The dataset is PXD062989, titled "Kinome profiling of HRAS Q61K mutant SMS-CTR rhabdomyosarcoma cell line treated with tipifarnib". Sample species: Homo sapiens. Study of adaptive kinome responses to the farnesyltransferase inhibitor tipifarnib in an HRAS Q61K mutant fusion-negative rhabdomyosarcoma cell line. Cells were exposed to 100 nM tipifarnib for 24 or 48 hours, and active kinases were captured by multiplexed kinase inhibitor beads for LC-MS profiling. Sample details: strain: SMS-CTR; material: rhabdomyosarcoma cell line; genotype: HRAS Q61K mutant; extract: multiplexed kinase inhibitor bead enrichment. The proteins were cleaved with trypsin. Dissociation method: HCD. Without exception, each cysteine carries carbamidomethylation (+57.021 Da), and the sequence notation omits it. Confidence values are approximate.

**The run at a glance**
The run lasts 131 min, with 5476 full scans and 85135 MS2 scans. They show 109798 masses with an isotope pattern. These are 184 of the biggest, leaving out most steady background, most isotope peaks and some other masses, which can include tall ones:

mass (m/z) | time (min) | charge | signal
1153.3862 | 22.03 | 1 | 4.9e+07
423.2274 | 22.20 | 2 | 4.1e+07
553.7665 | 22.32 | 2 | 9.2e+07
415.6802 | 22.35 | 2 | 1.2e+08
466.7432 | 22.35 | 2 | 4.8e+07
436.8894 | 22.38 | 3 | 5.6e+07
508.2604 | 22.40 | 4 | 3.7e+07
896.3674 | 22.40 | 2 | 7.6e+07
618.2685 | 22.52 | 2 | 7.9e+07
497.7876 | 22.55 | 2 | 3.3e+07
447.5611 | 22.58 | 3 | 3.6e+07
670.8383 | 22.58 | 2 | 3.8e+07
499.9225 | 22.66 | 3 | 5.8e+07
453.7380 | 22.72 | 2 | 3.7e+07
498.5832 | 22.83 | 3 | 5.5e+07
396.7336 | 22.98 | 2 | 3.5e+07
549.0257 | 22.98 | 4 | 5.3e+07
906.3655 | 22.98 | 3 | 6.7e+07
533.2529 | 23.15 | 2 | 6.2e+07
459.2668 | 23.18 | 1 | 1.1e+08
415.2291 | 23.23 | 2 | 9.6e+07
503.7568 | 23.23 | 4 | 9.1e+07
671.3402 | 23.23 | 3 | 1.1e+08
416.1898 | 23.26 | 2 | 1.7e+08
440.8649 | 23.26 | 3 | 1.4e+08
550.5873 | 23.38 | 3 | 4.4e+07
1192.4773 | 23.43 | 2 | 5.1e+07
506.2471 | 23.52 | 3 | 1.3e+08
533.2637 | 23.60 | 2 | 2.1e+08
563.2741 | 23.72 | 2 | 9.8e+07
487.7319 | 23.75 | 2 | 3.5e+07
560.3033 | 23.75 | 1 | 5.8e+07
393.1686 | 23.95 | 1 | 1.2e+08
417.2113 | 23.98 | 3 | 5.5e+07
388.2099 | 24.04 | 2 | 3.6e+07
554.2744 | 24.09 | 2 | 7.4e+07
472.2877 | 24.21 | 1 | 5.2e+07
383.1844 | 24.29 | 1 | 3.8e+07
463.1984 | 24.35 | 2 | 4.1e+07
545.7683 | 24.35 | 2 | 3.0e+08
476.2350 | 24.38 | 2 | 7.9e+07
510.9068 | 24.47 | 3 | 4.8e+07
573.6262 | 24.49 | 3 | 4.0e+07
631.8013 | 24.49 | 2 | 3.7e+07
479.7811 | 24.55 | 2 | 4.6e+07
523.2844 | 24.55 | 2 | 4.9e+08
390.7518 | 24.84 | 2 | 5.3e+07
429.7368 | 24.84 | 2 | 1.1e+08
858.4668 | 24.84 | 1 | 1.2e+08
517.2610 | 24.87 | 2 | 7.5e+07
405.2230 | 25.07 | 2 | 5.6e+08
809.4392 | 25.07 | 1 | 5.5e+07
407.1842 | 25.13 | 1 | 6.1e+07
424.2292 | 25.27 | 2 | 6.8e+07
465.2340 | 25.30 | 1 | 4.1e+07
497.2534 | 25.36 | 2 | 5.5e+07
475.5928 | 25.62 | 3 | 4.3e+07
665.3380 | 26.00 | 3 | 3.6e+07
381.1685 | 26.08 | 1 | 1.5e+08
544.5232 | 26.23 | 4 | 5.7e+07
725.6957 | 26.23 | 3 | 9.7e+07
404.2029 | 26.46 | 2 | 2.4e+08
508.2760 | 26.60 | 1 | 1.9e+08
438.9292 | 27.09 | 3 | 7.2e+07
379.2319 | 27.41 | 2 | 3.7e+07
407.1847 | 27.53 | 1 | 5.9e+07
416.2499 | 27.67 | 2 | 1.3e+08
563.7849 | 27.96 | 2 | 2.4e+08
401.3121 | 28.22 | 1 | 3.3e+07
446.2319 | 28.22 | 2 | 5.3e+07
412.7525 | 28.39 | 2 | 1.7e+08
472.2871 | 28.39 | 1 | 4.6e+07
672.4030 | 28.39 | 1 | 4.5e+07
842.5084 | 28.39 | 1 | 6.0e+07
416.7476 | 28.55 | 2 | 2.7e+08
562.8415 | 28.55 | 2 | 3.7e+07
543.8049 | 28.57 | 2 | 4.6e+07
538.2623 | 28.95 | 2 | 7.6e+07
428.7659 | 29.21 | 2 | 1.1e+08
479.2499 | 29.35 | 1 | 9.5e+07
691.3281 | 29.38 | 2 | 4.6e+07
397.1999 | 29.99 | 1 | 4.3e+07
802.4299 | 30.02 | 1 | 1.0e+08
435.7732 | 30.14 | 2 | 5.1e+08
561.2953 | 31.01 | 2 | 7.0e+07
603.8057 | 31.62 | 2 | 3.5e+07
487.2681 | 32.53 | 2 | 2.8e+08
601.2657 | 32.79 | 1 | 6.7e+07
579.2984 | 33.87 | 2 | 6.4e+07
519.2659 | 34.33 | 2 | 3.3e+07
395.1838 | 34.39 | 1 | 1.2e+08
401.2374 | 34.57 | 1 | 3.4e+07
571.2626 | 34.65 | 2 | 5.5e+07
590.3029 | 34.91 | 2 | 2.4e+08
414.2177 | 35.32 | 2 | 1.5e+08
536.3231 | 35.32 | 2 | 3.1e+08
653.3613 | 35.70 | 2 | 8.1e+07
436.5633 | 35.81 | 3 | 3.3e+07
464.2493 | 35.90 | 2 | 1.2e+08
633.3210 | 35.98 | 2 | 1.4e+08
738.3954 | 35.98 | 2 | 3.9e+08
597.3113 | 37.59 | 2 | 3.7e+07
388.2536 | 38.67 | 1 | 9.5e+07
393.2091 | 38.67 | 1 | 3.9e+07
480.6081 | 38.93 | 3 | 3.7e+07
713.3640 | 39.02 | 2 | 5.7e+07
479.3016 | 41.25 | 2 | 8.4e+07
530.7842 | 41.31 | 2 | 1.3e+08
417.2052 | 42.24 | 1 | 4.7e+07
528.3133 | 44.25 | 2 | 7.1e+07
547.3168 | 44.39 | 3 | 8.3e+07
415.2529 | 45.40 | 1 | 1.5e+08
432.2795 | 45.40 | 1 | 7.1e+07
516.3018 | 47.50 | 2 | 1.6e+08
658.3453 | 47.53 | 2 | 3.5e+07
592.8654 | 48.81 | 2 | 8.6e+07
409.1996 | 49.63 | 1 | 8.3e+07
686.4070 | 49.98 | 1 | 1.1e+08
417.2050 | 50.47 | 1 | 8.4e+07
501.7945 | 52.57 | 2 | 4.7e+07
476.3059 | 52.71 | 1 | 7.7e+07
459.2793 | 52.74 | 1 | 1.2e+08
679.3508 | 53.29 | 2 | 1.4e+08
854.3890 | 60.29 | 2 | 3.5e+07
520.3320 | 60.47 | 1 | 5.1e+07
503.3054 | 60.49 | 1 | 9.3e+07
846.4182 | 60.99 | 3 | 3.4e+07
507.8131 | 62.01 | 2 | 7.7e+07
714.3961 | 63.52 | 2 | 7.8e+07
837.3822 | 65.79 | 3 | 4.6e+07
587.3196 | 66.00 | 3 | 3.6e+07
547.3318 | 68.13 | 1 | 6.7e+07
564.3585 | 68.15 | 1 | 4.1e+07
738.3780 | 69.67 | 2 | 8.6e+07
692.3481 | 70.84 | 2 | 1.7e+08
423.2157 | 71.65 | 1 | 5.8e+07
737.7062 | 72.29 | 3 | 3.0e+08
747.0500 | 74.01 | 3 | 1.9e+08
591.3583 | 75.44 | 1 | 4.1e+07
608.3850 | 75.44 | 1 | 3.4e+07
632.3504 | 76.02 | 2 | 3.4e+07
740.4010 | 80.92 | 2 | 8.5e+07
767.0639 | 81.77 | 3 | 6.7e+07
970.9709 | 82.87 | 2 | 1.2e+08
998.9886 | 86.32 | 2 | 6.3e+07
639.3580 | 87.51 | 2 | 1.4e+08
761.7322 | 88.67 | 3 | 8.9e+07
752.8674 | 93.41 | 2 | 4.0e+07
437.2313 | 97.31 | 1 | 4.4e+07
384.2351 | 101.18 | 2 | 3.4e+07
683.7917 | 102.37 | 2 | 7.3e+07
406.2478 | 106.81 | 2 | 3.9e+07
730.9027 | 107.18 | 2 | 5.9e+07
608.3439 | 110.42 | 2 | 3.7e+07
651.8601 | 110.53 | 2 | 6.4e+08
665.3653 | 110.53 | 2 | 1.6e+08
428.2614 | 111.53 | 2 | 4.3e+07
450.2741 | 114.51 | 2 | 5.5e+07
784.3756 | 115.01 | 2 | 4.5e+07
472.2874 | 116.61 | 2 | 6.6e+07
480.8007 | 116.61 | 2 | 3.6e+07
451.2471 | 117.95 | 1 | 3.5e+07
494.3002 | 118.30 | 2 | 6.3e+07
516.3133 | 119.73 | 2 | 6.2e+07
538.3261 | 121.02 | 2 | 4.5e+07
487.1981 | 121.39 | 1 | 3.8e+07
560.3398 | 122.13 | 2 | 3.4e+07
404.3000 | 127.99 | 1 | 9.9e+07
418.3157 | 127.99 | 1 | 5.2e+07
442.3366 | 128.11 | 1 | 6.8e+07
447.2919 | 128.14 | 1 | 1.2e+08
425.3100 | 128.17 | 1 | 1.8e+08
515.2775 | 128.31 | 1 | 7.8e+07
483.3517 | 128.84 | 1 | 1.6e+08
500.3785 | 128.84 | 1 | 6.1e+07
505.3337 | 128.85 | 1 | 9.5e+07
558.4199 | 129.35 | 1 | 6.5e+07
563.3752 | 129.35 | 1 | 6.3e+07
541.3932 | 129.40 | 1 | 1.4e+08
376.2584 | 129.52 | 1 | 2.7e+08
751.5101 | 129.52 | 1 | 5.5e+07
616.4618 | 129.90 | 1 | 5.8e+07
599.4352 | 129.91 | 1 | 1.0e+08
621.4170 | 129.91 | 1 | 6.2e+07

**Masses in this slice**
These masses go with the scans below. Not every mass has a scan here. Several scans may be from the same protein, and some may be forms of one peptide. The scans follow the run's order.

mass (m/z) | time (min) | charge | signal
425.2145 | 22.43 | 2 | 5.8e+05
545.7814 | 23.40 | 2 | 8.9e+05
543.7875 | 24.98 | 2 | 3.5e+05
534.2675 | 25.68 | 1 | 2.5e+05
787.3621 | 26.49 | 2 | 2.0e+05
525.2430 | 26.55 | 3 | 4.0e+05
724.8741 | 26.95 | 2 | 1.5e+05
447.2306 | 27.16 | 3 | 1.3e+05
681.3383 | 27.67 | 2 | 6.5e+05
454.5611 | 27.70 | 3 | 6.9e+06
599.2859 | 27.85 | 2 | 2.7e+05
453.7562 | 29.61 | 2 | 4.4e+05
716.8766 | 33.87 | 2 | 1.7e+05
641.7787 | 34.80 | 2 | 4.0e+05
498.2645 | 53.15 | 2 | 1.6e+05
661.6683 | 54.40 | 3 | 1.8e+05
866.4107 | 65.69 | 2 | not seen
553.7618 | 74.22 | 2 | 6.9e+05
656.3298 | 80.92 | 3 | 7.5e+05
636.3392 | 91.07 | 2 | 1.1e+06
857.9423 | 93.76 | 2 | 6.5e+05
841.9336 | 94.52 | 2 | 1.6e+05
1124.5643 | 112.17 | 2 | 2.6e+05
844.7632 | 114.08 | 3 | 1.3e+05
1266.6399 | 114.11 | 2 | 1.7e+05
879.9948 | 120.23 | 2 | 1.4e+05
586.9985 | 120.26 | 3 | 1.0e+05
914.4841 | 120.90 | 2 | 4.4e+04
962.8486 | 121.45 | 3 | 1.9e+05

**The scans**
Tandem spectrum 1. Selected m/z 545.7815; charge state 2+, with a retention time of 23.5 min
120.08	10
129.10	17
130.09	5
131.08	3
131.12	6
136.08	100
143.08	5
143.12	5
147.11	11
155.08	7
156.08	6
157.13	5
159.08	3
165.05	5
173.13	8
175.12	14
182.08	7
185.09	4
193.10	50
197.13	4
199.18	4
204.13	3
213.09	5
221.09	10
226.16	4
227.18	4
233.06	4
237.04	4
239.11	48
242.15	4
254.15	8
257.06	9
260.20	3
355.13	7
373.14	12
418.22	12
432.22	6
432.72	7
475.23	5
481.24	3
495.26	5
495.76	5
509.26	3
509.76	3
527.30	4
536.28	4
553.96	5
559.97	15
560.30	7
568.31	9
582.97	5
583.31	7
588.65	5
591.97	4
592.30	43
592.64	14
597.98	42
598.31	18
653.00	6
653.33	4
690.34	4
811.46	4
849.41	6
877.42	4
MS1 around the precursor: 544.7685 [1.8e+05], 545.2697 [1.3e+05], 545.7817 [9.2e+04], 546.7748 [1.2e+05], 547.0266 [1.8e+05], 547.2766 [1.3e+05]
Leading candidate: unassigned

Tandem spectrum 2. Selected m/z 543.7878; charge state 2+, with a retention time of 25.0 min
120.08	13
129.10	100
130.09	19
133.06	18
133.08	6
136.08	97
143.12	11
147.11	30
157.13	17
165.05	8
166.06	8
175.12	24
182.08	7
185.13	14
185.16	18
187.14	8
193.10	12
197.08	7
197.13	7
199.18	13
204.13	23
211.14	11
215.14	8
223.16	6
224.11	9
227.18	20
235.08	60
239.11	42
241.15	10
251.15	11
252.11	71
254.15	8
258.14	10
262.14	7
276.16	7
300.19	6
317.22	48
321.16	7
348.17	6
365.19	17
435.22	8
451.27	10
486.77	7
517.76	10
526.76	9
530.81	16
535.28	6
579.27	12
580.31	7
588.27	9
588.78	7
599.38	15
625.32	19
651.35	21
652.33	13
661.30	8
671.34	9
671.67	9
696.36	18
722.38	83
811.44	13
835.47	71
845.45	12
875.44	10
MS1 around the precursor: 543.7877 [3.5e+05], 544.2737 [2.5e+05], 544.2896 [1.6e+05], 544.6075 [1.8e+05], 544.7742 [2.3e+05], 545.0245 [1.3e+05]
Leading candidate: NHLAAELYR
Assignment confidence: 99%
What each peak is:
Imm-Y 136.08
internal LA-CO 157.13
y1 175.12
internal LA 185.13
internal HL-CO 223.16
a2 224.11
b2-NH3 235.08
internal HL 251.15
b2 252.11
y2-NH3 321.16
b3-NH3 348.17
b3 365.19
y3 451.27
y8(2+) 486.77
prec-NH3(2+) 535.28
y4 580.31
y5 651.35
y6 722.38
y7 835.47

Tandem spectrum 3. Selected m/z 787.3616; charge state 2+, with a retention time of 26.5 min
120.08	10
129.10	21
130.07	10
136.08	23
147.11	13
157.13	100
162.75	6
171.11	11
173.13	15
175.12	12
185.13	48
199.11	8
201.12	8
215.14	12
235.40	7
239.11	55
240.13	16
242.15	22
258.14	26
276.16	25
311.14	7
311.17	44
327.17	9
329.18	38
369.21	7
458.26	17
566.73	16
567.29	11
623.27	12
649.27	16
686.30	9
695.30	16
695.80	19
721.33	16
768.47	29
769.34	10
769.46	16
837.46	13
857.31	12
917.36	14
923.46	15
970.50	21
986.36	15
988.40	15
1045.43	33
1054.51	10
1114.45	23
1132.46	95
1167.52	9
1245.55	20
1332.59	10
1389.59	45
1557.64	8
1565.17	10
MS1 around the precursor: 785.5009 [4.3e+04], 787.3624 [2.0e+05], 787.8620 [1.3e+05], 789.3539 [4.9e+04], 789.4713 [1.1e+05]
Leading candidate: AIGSISGAMHEEDEK
Assignment confidence: 99%
What each peak is:
y1-H2O 129.10
y1 147.11
a2 157.13
internal IG 171.11
internal SI-CO 173.13
b2 185.13
internal SI 201.12
b3 242.15
y2-H2O 258.14
y2 276.16
b4-H2O 311.17
b4 329.18
y10(2+) 566.73
y11(2+) 623.27
y5 649.27
y13-H2O(2+) 686.30
y13(2+) 695.30
y13(2+) M+1 695.80
y7 917.36
y8 988.40
y9 1045.43
b11 1054.51
y10-H2O 1114.45
y10 1132.46
y11 1245.55
y13 1389.59

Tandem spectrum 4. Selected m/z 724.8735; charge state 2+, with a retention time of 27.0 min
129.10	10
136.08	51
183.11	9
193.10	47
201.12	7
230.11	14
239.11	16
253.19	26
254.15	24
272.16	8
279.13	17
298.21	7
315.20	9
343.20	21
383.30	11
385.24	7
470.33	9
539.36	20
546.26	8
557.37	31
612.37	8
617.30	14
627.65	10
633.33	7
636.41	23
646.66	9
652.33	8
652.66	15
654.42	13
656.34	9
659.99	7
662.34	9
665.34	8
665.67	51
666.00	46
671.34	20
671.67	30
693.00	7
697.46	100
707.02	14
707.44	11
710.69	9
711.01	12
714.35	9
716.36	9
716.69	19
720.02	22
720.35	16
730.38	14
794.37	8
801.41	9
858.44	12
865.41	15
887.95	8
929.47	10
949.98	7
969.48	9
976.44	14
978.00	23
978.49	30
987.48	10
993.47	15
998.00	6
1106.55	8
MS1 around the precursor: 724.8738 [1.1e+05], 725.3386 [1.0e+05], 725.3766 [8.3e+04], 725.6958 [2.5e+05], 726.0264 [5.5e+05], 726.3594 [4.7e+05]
Leading candidate: ISAAIQANGEM[+15.9949]VTK
Assignment confidence: 90%
What each peak is:
y1-H2O 129.10
b2-H2O 183.11
b2 201.12
b3-H2O 254.15
b3 272.16
a4 315.20
b4 343.20
prec-NH3(2+) 716.36
y7 794.37
y8-CH4SO 801.41
y8 865.41
y9-CH4SO 929.47
y9-NH3 976.44
y9 993.47
y10 1106.55

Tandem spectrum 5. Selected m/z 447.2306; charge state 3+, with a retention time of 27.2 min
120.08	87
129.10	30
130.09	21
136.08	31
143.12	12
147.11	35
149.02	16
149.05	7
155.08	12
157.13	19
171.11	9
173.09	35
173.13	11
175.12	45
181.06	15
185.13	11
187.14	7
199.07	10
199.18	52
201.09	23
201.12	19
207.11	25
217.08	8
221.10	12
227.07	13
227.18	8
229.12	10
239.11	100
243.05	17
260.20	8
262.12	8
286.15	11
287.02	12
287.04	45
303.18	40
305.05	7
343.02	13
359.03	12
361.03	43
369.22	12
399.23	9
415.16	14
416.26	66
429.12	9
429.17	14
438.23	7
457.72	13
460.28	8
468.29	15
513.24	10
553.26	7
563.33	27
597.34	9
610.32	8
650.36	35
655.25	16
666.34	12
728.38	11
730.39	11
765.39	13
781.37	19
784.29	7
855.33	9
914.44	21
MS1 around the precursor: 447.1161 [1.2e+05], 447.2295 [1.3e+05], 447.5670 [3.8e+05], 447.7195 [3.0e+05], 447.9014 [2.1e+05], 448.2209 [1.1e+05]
Leading candidate: LSGSQHFDVPPR
Assignment confidence: 60%
What each peak is:
Imm-F 120.08
a2 173.13
y1 175.12
b2 201.12
y3 369.22
y4 468.29
y6 730.39

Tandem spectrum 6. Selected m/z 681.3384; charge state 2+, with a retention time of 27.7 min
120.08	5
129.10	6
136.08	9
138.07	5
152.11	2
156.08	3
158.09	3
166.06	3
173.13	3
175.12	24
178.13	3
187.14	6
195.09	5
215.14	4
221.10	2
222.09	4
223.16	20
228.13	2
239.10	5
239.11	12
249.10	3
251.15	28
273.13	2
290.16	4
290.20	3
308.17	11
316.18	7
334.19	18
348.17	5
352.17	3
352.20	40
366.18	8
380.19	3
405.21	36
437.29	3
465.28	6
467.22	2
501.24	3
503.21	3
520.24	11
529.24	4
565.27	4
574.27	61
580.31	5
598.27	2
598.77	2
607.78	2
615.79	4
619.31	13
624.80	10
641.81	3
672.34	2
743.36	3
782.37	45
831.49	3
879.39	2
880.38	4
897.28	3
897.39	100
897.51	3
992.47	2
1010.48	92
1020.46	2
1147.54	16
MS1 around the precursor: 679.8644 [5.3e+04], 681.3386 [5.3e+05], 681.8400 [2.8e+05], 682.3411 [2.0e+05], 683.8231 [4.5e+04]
Leading candidate: LTHLDYVDTER
Assignment confidence: 99%
What each peak is:
Imm-Y 136.08
y1-NH3 158.09
y1 175.12
a2 187.14
b2 215.14
internal TH-H2O 221.10
internal HL-CO 223.16
internal TH 239.11
internal HL 251.15
b3-H2O 334.19
b3 352.20
internal HLD 366.18
y3 405.21
a4 437.29
b4 465.28
internal THLD 467.22
y4-NH3 503.21
y4 520.24
internal HLDY 529.24
y9-H2O(2+) 565.27
y9(2+) 574.27
b5 580.31
y10-H2O(2+) 615.79
y5 619.31
y10(2+) 624.80
prec-H2O(2+) 672.34
y6 782.37
y7-H2O 879.39
y7-NH3 880.38
y7 897.39
y8-H2O 992.47
y8 1010.48
y9 1147.54

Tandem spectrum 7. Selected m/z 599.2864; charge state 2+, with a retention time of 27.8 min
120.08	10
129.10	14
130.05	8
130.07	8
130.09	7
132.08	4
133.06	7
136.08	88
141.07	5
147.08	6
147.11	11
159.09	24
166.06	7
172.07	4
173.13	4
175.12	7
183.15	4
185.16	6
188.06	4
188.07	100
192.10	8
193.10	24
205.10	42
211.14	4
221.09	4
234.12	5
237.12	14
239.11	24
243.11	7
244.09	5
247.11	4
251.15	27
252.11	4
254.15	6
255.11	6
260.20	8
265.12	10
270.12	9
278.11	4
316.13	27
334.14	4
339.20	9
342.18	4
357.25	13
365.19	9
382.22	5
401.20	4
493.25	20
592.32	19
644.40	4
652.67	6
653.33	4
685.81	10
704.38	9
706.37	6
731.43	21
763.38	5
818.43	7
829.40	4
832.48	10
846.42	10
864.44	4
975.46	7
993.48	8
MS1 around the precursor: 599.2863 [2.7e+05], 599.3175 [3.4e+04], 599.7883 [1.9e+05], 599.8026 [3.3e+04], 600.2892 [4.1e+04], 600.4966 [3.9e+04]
Leading candidate: LHNQVNGTEW
Assignment confidence: 99%
What each peak is:
Imm-W 159.09
y1 205.10
b2 251.15
y2-H2O 316.13
y2 334.14
internal NQV 342.18
b3 365.19
b4 493.25
b5 592.32
b6 706.37
b7 763.38
b8-H2O 846.42
b8 864.44
b9-H2O 975.46
b9 993.48

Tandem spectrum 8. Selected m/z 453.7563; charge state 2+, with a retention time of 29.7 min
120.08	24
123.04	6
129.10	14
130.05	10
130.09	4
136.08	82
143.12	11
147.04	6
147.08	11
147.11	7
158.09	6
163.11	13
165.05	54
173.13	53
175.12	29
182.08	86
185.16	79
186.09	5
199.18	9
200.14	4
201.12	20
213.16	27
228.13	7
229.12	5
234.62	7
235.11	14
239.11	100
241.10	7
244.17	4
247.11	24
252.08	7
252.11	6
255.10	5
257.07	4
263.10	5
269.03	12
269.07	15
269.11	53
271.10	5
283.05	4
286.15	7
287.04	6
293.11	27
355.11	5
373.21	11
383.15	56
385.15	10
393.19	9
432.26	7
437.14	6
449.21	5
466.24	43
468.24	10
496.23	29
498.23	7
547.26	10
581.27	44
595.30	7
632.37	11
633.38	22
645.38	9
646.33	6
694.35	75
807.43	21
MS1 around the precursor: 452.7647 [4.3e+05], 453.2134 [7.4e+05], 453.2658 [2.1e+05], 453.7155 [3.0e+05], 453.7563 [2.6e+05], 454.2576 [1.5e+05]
Leading candidate: VLIDYQR
Assignment confidence: 99%
What each peak is:
Imm-Y 136.08
y1-NH3 158.09
y1 175.12
a2 185.16
b2 213.16
y2-NH3 286.15
y3-NH3 449.21
y3 466.24
y4 581.27
y5 694.35
y6 807.43

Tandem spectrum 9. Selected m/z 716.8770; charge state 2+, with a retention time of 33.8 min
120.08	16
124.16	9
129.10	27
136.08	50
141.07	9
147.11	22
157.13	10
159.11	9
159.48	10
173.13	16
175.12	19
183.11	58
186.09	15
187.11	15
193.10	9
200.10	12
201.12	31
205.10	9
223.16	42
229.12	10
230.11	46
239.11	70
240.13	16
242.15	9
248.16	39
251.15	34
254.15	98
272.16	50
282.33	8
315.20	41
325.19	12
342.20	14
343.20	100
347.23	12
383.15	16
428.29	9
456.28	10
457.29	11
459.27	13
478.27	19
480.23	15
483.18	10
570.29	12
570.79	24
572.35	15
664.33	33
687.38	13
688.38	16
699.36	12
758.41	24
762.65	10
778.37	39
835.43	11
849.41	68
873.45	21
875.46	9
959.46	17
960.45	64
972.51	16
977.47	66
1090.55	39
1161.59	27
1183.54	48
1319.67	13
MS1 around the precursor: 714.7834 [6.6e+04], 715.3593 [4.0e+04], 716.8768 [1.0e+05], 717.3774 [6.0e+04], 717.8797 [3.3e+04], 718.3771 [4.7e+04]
Against scan 4, this peptide measures about 15.99 Da lighter. The peaks in common include scan 4's b2, b3 and b4. Shifted by that mass: that scan's y7 to 778.37, y8 to 849.41, y9 to 977.47, y10 to 1090.55.
Leading candidate: ISAAIQANGEMVTK
Assignment confidence: 99%
What each peak is:
y1-H2O 129.10
y1 147.11
a2 173.13
b2-H2O 183.11
internal AN 186.09
internal QA 200.10
b2 201.12
internal SAA 230.11
internal IQ 242.15
y2 248.16
b3-H2O 254.15
b3 272.16
a4 315.20
b4-H2O 325.19
b4 343.20
y3 347.23
a5 428.29
b5 456.28
y4 478.27
y9-H2O(2+) 480.23
y6 664.33
y7 778.37
y8 849.41
y9-H2O 959.46
y9-NH3 960.45
y9 977.47
y10 1090.55
y11 1161.59

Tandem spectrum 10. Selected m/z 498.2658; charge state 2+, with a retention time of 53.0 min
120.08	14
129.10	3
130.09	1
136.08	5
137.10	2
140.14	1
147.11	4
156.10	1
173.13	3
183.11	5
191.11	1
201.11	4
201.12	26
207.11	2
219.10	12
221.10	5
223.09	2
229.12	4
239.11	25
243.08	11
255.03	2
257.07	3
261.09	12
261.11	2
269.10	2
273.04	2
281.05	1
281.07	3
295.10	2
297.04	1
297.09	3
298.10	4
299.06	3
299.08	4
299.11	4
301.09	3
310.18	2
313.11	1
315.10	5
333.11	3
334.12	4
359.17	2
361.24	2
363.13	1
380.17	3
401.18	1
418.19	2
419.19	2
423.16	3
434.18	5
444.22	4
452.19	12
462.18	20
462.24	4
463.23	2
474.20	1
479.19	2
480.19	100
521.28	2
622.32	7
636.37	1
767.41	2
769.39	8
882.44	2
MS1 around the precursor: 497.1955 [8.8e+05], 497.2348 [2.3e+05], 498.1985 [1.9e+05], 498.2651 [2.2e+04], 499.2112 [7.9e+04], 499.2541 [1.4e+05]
Leading candidate: LDMLNVYK
Assignment confidence: 80%
What each peak is:
y1-H2O 129.10
y1-NH3 130.09
Imm-Y 136.08
y1 147.11
a2 201.12
b2 229.12
y2 310.18
y5 636.37
y6 767.41
y7 882.44

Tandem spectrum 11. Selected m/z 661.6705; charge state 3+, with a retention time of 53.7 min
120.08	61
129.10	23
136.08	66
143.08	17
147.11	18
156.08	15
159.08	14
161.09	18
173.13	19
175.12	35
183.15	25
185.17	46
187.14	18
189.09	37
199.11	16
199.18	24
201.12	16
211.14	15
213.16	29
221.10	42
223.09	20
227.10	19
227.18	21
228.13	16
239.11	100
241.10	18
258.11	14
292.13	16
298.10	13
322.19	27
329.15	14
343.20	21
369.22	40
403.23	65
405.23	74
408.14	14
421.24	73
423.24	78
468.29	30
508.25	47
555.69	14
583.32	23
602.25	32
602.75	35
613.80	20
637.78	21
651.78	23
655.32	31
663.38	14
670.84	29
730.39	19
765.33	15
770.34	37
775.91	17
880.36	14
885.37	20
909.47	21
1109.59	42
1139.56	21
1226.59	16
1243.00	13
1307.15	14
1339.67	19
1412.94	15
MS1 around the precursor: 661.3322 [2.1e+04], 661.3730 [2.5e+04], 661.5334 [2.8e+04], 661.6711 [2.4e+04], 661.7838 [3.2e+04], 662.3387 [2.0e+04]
Leading candidate: STSASPLLSGSQHFDVPPR
Assignment confidence: 99%
What each peak is:
Imm-F 120.08
a2 161.09
y1 175.12
b2 189.09
b3-H2O 258.11
b4-H2O 329.15
y3 369.22
y4 468.29
y5 583.32
y11(2+) 613.80
y6 730.39
y10 1139.56
y11 1226.59
y12 1339.67

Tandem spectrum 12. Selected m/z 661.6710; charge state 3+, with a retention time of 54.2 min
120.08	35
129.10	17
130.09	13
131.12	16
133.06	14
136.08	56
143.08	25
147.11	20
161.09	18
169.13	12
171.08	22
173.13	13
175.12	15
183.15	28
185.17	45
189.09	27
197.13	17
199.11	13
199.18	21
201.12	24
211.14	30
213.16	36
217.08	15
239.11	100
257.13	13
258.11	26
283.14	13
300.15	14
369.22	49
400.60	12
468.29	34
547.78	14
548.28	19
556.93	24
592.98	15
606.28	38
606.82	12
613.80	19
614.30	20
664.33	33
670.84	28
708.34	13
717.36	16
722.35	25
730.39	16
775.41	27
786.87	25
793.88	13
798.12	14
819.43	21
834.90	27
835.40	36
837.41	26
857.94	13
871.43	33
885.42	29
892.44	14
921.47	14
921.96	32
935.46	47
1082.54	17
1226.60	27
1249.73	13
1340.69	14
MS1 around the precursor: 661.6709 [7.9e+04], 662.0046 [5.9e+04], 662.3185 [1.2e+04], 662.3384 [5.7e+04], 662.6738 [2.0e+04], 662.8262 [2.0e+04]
The same precursor as scan 11. Shared peaks include that scan's b2, y1, y3, y4, y6, y11 and y11(2+).
Leading candidate: STSASPLLSGSQHFDVPPR
Assignment confidence: 90%
What each peak is:
Imm-F 120.08
a2 161.09
b2-H2O 171.08
y1 175.12
b2 189.09
b3-H2O 258.11
y3 369.22
y4 468.29
y11(2+) 613.80
y11(2+) M+1 614.30
y6 730.39
y14(2+) 775.41
y9 1082.54
y11 1226.60

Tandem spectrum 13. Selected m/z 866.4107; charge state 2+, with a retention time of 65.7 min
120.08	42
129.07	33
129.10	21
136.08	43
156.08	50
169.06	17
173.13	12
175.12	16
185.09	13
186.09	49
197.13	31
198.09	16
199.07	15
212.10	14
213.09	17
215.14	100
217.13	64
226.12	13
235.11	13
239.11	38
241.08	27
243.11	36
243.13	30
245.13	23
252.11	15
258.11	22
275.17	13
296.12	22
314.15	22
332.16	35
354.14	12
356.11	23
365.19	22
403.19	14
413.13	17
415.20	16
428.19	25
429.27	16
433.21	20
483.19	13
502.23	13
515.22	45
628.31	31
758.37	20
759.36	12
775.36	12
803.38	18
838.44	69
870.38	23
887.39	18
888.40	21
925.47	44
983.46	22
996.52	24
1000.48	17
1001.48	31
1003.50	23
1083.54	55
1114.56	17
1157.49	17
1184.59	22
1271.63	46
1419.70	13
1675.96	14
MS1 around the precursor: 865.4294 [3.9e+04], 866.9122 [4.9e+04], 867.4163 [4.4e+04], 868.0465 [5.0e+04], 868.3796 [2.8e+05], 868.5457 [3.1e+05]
Leading candidate: ESPFSTSASPLLSGSQH
Assignment confidence: 98%
What each peak is:
Imm-F 120.08
y1 156.08
b2-H2O 199.07
b3-H2O 296.12
internal SPF-H2O 314.15
internal SPF 332.16
y3-NH3 354.14
y4 428.19
internal PFST 433.21
y5 515.22
y6 628.31
y15(2+) 758.37
y8 838.44
y9 925.47
y10 996.52
y11 1083.54
y12 1184.59
y13 1271.63

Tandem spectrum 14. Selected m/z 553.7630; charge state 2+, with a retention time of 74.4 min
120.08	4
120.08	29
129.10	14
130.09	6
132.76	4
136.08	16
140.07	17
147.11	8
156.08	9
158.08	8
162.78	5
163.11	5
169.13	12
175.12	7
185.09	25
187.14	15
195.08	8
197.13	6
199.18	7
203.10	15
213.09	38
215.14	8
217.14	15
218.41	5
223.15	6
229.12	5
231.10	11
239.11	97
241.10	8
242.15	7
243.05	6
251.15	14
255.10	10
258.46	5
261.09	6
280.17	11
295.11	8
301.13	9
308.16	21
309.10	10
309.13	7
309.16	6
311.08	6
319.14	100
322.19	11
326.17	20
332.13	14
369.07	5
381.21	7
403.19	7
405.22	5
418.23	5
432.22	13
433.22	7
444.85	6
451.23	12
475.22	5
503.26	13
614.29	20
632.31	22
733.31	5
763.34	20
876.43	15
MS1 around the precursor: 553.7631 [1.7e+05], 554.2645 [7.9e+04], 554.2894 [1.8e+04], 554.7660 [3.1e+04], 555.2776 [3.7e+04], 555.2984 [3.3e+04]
Leading candidate: ETLMEALHY
Assignment confidence: 99%
What each peak is:
Imm-Y 136.08
a2 203.10
b2-H2O 213.09
b2 231.10
y2-H2O 301.13
y2 319.14
internal ALH 322.19
b3-H2O 326.17
internal MEA 332.13
y3 432.22
internal EALH 451.23
b4 475.22
y4 503.26
y5-H2O 614.29
y5 632.31
y6 763.34
y7 876.43

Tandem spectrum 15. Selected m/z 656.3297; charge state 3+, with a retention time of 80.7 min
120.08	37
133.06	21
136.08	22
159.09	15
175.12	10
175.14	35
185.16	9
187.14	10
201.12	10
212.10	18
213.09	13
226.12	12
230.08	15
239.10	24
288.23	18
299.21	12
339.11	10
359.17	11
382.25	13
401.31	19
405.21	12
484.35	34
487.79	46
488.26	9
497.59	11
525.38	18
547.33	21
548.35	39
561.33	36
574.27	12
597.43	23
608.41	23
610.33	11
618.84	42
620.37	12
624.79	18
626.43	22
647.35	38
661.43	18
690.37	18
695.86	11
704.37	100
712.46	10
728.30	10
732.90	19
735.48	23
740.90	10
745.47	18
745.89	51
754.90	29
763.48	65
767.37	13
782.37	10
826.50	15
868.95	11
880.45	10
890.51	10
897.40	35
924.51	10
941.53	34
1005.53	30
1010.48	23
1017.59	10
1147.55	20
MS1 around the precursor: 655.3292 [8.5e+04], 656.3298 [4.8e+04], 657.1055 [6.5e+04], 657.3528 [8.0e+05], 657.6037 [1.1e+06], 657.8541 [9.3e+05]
Against scan 6, this peptide measures about 605.31 Da heavier. Recurring here: that scan's y1, y3, y6, y7, y8, y9, y9(2+) and y10(2+).
Leading candidate: ETLVYLTHLDYVDTER
Assignment confidence: 90%
What each peak is:
Imm-Y 136.08
y1 175.12
b2-H2O 213.09
y3 405.21
y9(2+) 574.27
y10(2+) 624.79
y6 782.37
y14(2+) 868.95
y7 897.40
y8 1010.48
y9 1147.55

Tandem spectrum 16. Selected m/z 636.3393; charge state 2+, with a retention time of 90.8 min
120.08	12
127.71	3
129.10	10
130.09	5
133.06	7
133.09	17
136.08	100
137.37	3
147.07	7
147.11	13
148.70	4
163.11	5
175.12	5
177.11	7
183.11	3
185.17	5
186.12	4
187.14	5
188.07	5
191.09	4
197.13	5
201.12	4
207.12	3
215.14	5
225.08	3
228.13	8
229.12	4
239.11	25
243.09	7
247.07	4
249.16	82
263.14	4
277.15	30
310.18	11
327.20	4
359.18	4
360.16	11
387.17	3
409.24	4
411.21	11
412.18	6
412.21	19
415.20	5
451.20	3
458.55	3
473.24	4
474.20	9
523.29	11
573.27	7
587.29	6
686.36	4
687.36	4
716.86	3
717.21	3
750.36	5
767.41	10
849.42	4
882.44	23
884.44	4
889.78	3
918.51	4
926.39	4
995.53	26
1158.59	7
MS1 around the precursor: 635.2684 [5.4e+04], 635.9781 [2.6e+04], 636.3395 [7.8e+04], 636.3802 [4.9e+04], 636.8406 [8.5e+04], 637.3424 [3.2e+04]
Leading candidate: IYLDMLNVYK
Assignment confidence: 99%
What each peak is:
y1-H2O 129.10
y1-NH3 130.09
Imm-Y 136.08
y1 147.11
internal LD-CO 201.12
internal LN 228.13
internal LD 229.12
internal DM 247.07
a2 249.16
internal VY 263.14
b2 277.15
y2 310.18
internal LNV 327.20
internal MLN 359.18
internal LDM 360.16
y3 409.24
internal LDML 473.24
internal DMLN 474.20
y4 523.29
y6 767.41
y7 882.44
y8 995.53
y9 1158.59

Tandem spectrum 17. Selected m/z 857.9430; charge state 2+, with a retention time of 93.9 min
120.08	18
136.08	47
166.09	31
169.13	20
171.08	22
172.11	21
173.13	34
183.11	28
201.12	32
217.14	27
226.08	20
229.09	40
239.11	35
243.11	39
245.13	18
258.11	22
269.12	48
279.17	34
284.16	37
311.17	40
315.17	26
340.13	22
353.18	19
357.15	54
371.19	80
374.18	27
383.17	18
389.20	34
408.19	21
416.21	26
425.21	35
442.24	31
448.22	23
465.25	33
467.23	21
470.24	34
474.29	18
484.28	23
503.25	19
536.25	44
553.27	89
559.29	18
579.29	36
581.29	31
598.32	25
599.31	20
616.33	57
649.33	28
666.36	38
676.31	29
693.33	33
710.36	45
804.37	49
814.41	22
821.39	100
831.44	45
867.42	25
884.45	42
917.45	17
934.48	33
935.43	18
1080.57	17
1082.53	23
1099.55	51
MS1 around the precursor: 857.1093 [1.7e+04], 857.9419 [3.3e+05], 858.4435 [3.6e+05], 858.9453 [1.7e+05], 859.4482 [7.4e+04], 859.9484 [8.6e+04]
Leading candidate: ISTSLNPGNPVNNQIF
Assignment confidence: 90%
What each peak is:
Imm-F 120.08
y1 166.09
a2 173.13
b2-H2O 183.11
b2 201.12
internal NPG 269.12
y2 279.17
b3-H2O 284.16
internal NPV 311.17
internal SLN 315.17
internal NNQ 357.15
b4-H2O 371.19
internal NPGN 383.17
b4 389.20
internal TSLN 416.21
internal NPVN 425.21
internal PGNPV 465.25
internal NNQI 470.24
b5-H2O 484.28
internal PVNNQ 553.27
internal PGNPVN 579.29
b6-H2O 598.32
b6-NH3 599.31
b6 616.33
internal PVNNQI 666.36
y7-NH3 814.41
y7 831.44
b9-NH3 867.42
b9 884.45
b11 1080.57
y10-NH3 1082.53
y10 1099.55

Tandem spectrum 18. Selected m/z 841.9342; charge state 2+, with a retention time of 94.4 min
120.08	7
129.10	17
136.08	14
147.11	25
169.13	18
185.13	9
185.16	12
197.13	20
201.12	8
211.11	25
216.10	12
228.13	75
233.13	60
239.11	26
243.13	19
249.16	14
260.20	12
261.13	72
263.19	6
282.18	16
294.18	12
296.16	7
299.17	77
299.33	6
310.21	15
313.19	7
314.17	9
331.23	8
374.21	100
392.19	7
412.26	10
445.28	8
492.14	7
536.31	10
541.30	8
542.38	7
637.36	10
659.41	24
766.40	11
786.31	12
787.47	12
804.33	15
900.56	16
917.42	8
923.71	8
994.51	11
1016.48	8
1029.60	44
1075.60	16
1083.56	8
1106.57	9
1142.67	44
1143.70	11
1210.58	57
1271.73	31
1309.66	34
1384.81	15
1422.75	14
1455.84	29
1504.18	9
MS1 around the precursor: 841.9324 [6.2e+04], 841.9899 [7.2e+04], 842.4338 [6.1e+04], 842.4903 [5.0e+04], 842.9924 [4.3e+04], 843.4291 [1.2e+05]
Leading candidate: M[+15.9949]LLVSEVEETEIFK
Assignment confidence: 99%
What each peak is:
Imm-F 120.08
y1-H2O 129.10
y1 147.11
b2-CH4SO 197.13
a2 233.13
b2 261.13
y2 294.18
b3-CH4SO 310.21
b3 374.21
y4 536.31
y5 637.36
y6 766.40
y8 994.51
b10-CH4SO 1083.56
y10 1210.58
y11 1309.66
y12 1422.75

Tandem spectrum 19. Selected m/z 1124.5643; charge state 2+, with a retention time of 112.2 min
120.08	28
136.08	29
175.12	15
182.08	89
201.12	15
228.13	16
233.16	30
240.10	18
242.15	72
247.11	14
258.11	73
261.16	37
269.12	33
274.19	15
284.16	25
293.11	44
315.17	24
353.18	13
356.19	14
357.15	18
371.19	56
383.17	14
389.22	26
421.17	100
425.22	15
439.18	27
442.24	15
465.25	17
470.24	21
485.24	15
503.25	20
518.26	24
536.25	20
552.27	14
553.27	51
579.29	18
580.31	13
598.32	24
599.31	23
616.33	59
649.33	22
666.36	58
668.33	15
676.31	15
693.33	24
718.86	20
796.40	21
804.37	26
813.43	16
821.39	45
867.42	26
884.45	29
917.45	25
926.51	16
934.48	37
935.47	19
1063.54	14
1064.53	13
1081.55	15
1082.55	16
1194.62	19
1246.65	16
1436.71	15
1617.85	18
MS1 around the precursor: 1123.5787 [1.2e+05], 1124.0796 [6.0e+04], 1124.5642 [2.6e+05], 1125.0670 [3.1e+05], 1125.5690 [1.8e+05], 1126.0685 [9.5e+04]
Against scan 17, this peptide measures about 533.24 Da heavier. Recurring here: that scan's b2, b6 and b9.
Leading candidate: ISTSLNPGNPVNNQIFLQEY
Assignment confidence: 85%
What each peak is:
Imm-F 120.08
Imm-Y 136.08
y1 182.08
b2 201.12
internal NPG 269.12
b3-H2O 284.16
y2-H2O 293.11
internal SLN 315.17
internal NQI 356.19
internal NNQ 357.15
b4-H2O 371.19
internal NPGN 383.17
internal QIF 389.22
y3-H2O 421.17
internal NPVN 425.22
y3 439.18
internal PGNPV 465.25
internal NNQI 470.24
internal FLQE 518.26
y4 552.27
internal PVNNQ 553.27
internal PGNPVN 579.29
b6-H2O 598.32
b6-NH3 599.31
b6 616.33
internal PVNNQI 666.36
b9-NH3 867.42
b9 884.45
b11-NH3 1063.54
b12 1194.62
b14 1436.71

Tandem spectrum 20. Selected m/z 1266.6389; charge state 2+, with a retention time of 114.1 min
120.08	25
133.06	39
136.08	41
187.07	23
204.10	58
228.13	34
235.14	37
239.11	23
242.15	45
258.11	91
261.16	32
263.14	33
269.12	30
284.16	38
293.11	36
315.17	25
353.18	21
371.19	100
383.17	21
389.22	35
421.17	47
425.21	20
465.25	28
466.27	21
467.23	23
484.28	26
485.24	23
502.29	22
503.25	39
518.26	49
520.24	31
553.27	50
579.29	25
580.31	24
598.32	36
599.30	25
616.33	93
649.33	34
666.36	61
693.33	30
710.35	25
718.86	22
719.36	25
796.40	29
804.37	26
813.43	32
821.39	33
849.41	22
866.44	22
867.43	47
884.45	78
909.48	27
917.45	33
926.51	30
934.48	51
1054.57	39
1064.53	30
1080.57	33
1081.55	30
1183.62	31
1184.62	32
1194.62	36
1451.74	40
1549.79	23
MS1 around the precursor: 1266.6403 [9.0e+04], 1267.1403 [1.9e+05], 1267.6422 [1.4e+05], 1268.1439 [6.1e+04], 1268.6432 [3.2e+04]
Compared with scan 19, the neutral mass is about 284.15 Da heavier. The peaks in common include that scan's b6, b9 and b12.
Leading candidate: ISTSLNPGNPVNNQIFLQEYVAN
Assignment confidence: 90%
What each peak is:
Imm-F 120.08
y1 133.06
Imm-Y 136.08
y2-NH3 187.07
y2 204.10
internal NPG 269.12
b3-H2O 284.16
internal SLN 315.17
b4-H2O 371.19
internal NPGN 383.17
internal QIF 389.22
internal QEY 421.17
internal NPVN 425.21
internal PGNPV 465.25
b5-H2O 484.28
b5 502.29
internal FLQE 518.26
internal QEYV 520.24
internal PGNPVN 579.29
b6-H2O 598.32
b6-NH3 599.30
b6 616.33
internal PVNNQI 666.36
b9-H2O 866.44
b9-NH3 867.43
b9 884.45
b11 1080.57
b12 1194.62
b15 1549.79

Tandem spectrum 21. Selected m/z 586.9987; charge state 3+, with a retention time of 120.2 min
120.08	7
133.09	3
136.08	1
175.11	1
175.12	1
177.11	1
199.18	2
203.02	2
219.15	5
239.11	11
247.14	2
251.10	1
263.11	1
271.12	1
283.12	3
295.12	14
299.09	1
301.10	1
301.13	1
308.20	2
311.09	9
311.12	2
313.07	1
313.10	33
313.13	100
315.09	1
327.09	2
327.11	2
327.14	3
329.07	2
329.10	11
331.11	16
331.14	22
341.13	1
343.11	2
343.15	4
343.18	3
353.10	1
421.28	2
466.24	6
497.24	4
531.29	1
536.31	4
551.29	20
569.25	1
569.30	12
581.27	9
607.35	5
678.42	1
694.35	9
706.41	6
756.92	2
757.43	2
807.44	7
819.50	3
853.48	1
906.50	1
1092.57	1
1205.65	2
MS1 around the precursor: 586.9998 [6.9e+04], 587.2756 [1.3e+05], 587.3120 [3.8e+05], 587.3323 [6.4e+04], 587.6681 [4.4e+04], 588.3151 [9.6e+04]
Compared with scan 8, the neutral mass is about 852.48 Da heavier. Shared peaks include that scan's y1, y3, y4, y5 and y6.
Leading candidate: FVPPLLDAVLIDYQR
Assignment confidence: 90%
What each peak is:
Imm-F 120.08
Imm-Y 136.08
y1 175.12
a2 219.15
b2 247.14
y3 466.24
y4 581.27
y5 694.35
y13(2+) 756.92
y13(2+) M+1 757.43
y6 807.44
b8 853.48
y7 906.50
y9 1092.57
y10 1205.65

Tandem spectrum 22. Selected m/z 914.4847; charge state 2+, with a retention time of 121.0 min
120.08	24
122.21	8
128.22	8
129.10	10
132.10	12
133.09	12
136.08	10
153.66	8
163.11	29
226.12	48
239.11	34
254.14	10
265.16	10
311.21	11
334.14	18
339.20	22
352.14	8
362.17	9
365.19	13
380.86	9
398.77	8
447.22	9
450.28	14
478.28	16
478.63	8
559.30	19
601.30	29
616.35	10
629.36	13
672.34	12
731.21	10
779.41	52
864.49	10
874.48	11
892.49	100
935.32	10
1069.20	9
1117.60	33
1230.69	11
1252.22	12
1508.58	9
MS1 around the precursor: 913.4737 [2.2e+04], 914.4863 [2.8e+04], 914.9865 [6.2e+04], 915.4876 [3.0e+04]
Leading candidate: LGGHITAEIPQIFDAVF
Assignment confidence: 90%
What each peak is:
Imm-F 120.08
internal PQ 226.12
y2 265.16
internal FDA 334.14
internal IPQ 339.20
b4 365.19
internal IFDA 447.22
a5 450.28
b5 478.28
b11(2+) 559.30
internal PQIFD 601.30
internal PQIFDA 672.34
b8 779.41
b9-H2O 874.48
b9 892.49
b11 1117.60
b12 1230.69

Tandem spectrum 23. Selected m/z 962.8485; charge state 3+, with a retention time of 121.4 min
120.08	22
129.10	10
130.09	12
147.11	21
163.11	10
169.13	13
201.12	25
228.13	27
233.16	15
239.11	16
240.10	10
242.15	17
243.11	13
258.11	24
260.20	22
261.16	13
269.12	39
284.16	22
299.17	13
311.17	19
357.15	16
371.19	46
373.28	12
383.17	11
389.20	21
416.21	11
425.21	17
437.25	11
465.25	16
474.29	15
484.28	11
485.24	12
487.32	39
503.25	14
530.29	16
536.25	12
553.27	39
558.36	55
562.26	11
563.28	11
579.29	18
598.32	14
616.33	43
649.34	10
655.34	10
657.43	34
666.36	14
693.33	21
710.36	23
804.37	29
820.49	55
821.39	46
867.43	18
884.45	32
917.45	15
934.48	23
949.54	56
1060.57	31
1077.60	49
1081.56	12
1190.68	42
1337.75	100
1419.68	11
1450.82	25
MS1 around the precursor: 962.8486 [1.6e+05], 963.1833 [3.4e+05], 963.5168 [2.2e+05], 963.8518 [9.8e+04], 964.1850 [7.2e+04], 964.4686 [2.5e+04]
Compared with scan 20, this peptide measures about 354.26 Da heavier. Recurring here: that scan's b6 and b9. Moved by the same mass: that scan's y1 to 487.32 (y4 here), y2 to 558.36 (y5 here).
Leading candidate: ISTSLNPGNPVNNQIFLQEYVANLLK
Assignment confidence: 99%
What each peak is:
Imm-F 120.08
y1-H2O 129.10
y1-NH3 130.09
y1 147.11
b2 201.12
internal LN 228.13
internal IF-CO 233.16
internal QE-H2O 240.10
internal QI 242.15
internal NQ 243.11
internal QE 258.11
y2 260.20
internal IF 261.16
internal NPG 269.12
b3-H2O 284.16
internal ANL 299.17
internal NPV 311.17
internal NNQ 357.15
b4-H2O 371.19
y3 373.28
internal NPGN 383.17
b4 389.20
internal TSLN 416.21
internal NPVN 425.21
internal PGNPV 465.25
b5-H2O 484.28
y4 487.32
y9-H2O(2+) 530.29
internal PVNNQ 553.27
y5 558.36
internal PGNPVN 579.29
b6-H2O 598.32
b6 616.33
y6 657.43
internal PVNNQI 666.36
y7 820.49
b9-NH3 867.43
b9 884.45
y8 949.54
y9-NH3 1060.57
y9 1077.60
y10 1190.68
y11 1337.75
b14-NH3 1419.68
y12 1450.82

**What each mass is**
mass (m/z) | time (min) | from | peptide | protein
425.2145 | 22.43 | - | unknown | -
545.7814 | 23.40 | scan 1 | unknown | -
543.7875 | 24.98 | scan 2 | NHLAAELYR | XPO1
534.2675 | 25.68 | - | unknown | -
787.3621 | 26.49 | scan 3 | AIGSISGAMHEEDEK | XPO1
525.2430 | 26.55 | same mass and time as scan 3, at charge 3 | AIGSISGAMHEEDEK | XPO1
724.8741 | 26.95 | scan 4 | ISAAIQANGEM[+15.9949]VTK | XPO1
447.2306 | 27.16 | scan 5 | LSGSQHFDVPPR (uncertain) | XPO1, if the peptide is right
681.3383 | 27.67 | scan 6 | LTHLDYVDTER | XPO1
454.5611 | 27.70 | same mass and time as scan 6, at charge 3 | LTHLDYVDTER | XPO1
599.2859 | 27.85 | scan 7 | LHNQVNGTEW | XPO1
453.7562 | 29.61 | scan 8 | VLIDYQR | XPO1
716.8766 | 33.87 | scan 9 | ISAAIQANGEMVTK | XPO1
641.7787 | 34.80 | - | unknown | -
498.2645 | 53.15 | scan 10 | LDMLNVYK (uncertain) | XPO1, if the peptide is right
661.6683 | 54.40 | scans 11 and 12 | STSASPLLSGSQHFDVPPR | XPO1
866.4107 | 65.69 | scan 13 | ESPFSTSASPLLSGSQH | XPO1
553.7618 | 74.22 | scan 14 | ETLMEALHY | XPO1
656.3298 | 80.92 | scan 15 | ETLVYLTHLDYVDTER | XPO1
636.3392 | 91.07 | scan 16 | IYLDMLNVYK | XPO1
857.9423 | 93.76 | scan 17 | ISTSLNPGNPVNNQIF | XPO1
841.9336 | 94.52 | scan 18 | M[+15.9949]LLVSEVEETEIFK | XPO1
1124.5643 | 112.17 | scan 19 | ISTSLNPGNPVNNQIFLQEY | XPO1
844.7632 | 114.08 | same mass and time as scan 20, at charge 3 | ISTSLNPGNPVNNQIFLQEYVAN | XPO1
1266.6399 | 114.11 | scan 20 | ISTSLNPGNPVNNQIFLQEYVAN | XPO1
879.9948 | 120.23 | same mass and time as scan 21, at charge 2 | FVPPLLDAVLIDYQR | XPO1
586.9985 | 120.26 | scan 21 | FVPPLLDAVLIDYQR | XPO1
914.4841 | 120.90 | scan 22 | LGGHITAEIPQIFDAVF | XPO1
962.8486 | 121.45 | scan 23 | ISTSLNPGNPVNNQIFLQEYVANLLK | XPO1

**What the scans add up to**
- Scans 2, 3, 4, 6, 7, 8, 9, 11, 12, 13, 14, 15, 16, 17, 18, 19, 20, 21, 22 and 23: 18 peptides of Exportin-1 (XPO1, O14980). These scans cover residues 345-367, 374-405, 459-474, 480-489, 500-514, 713-722, 728-741, 776-790, 811-827 and 958-983 of its 1071 residues. Scans 5 and 10 may belong here too.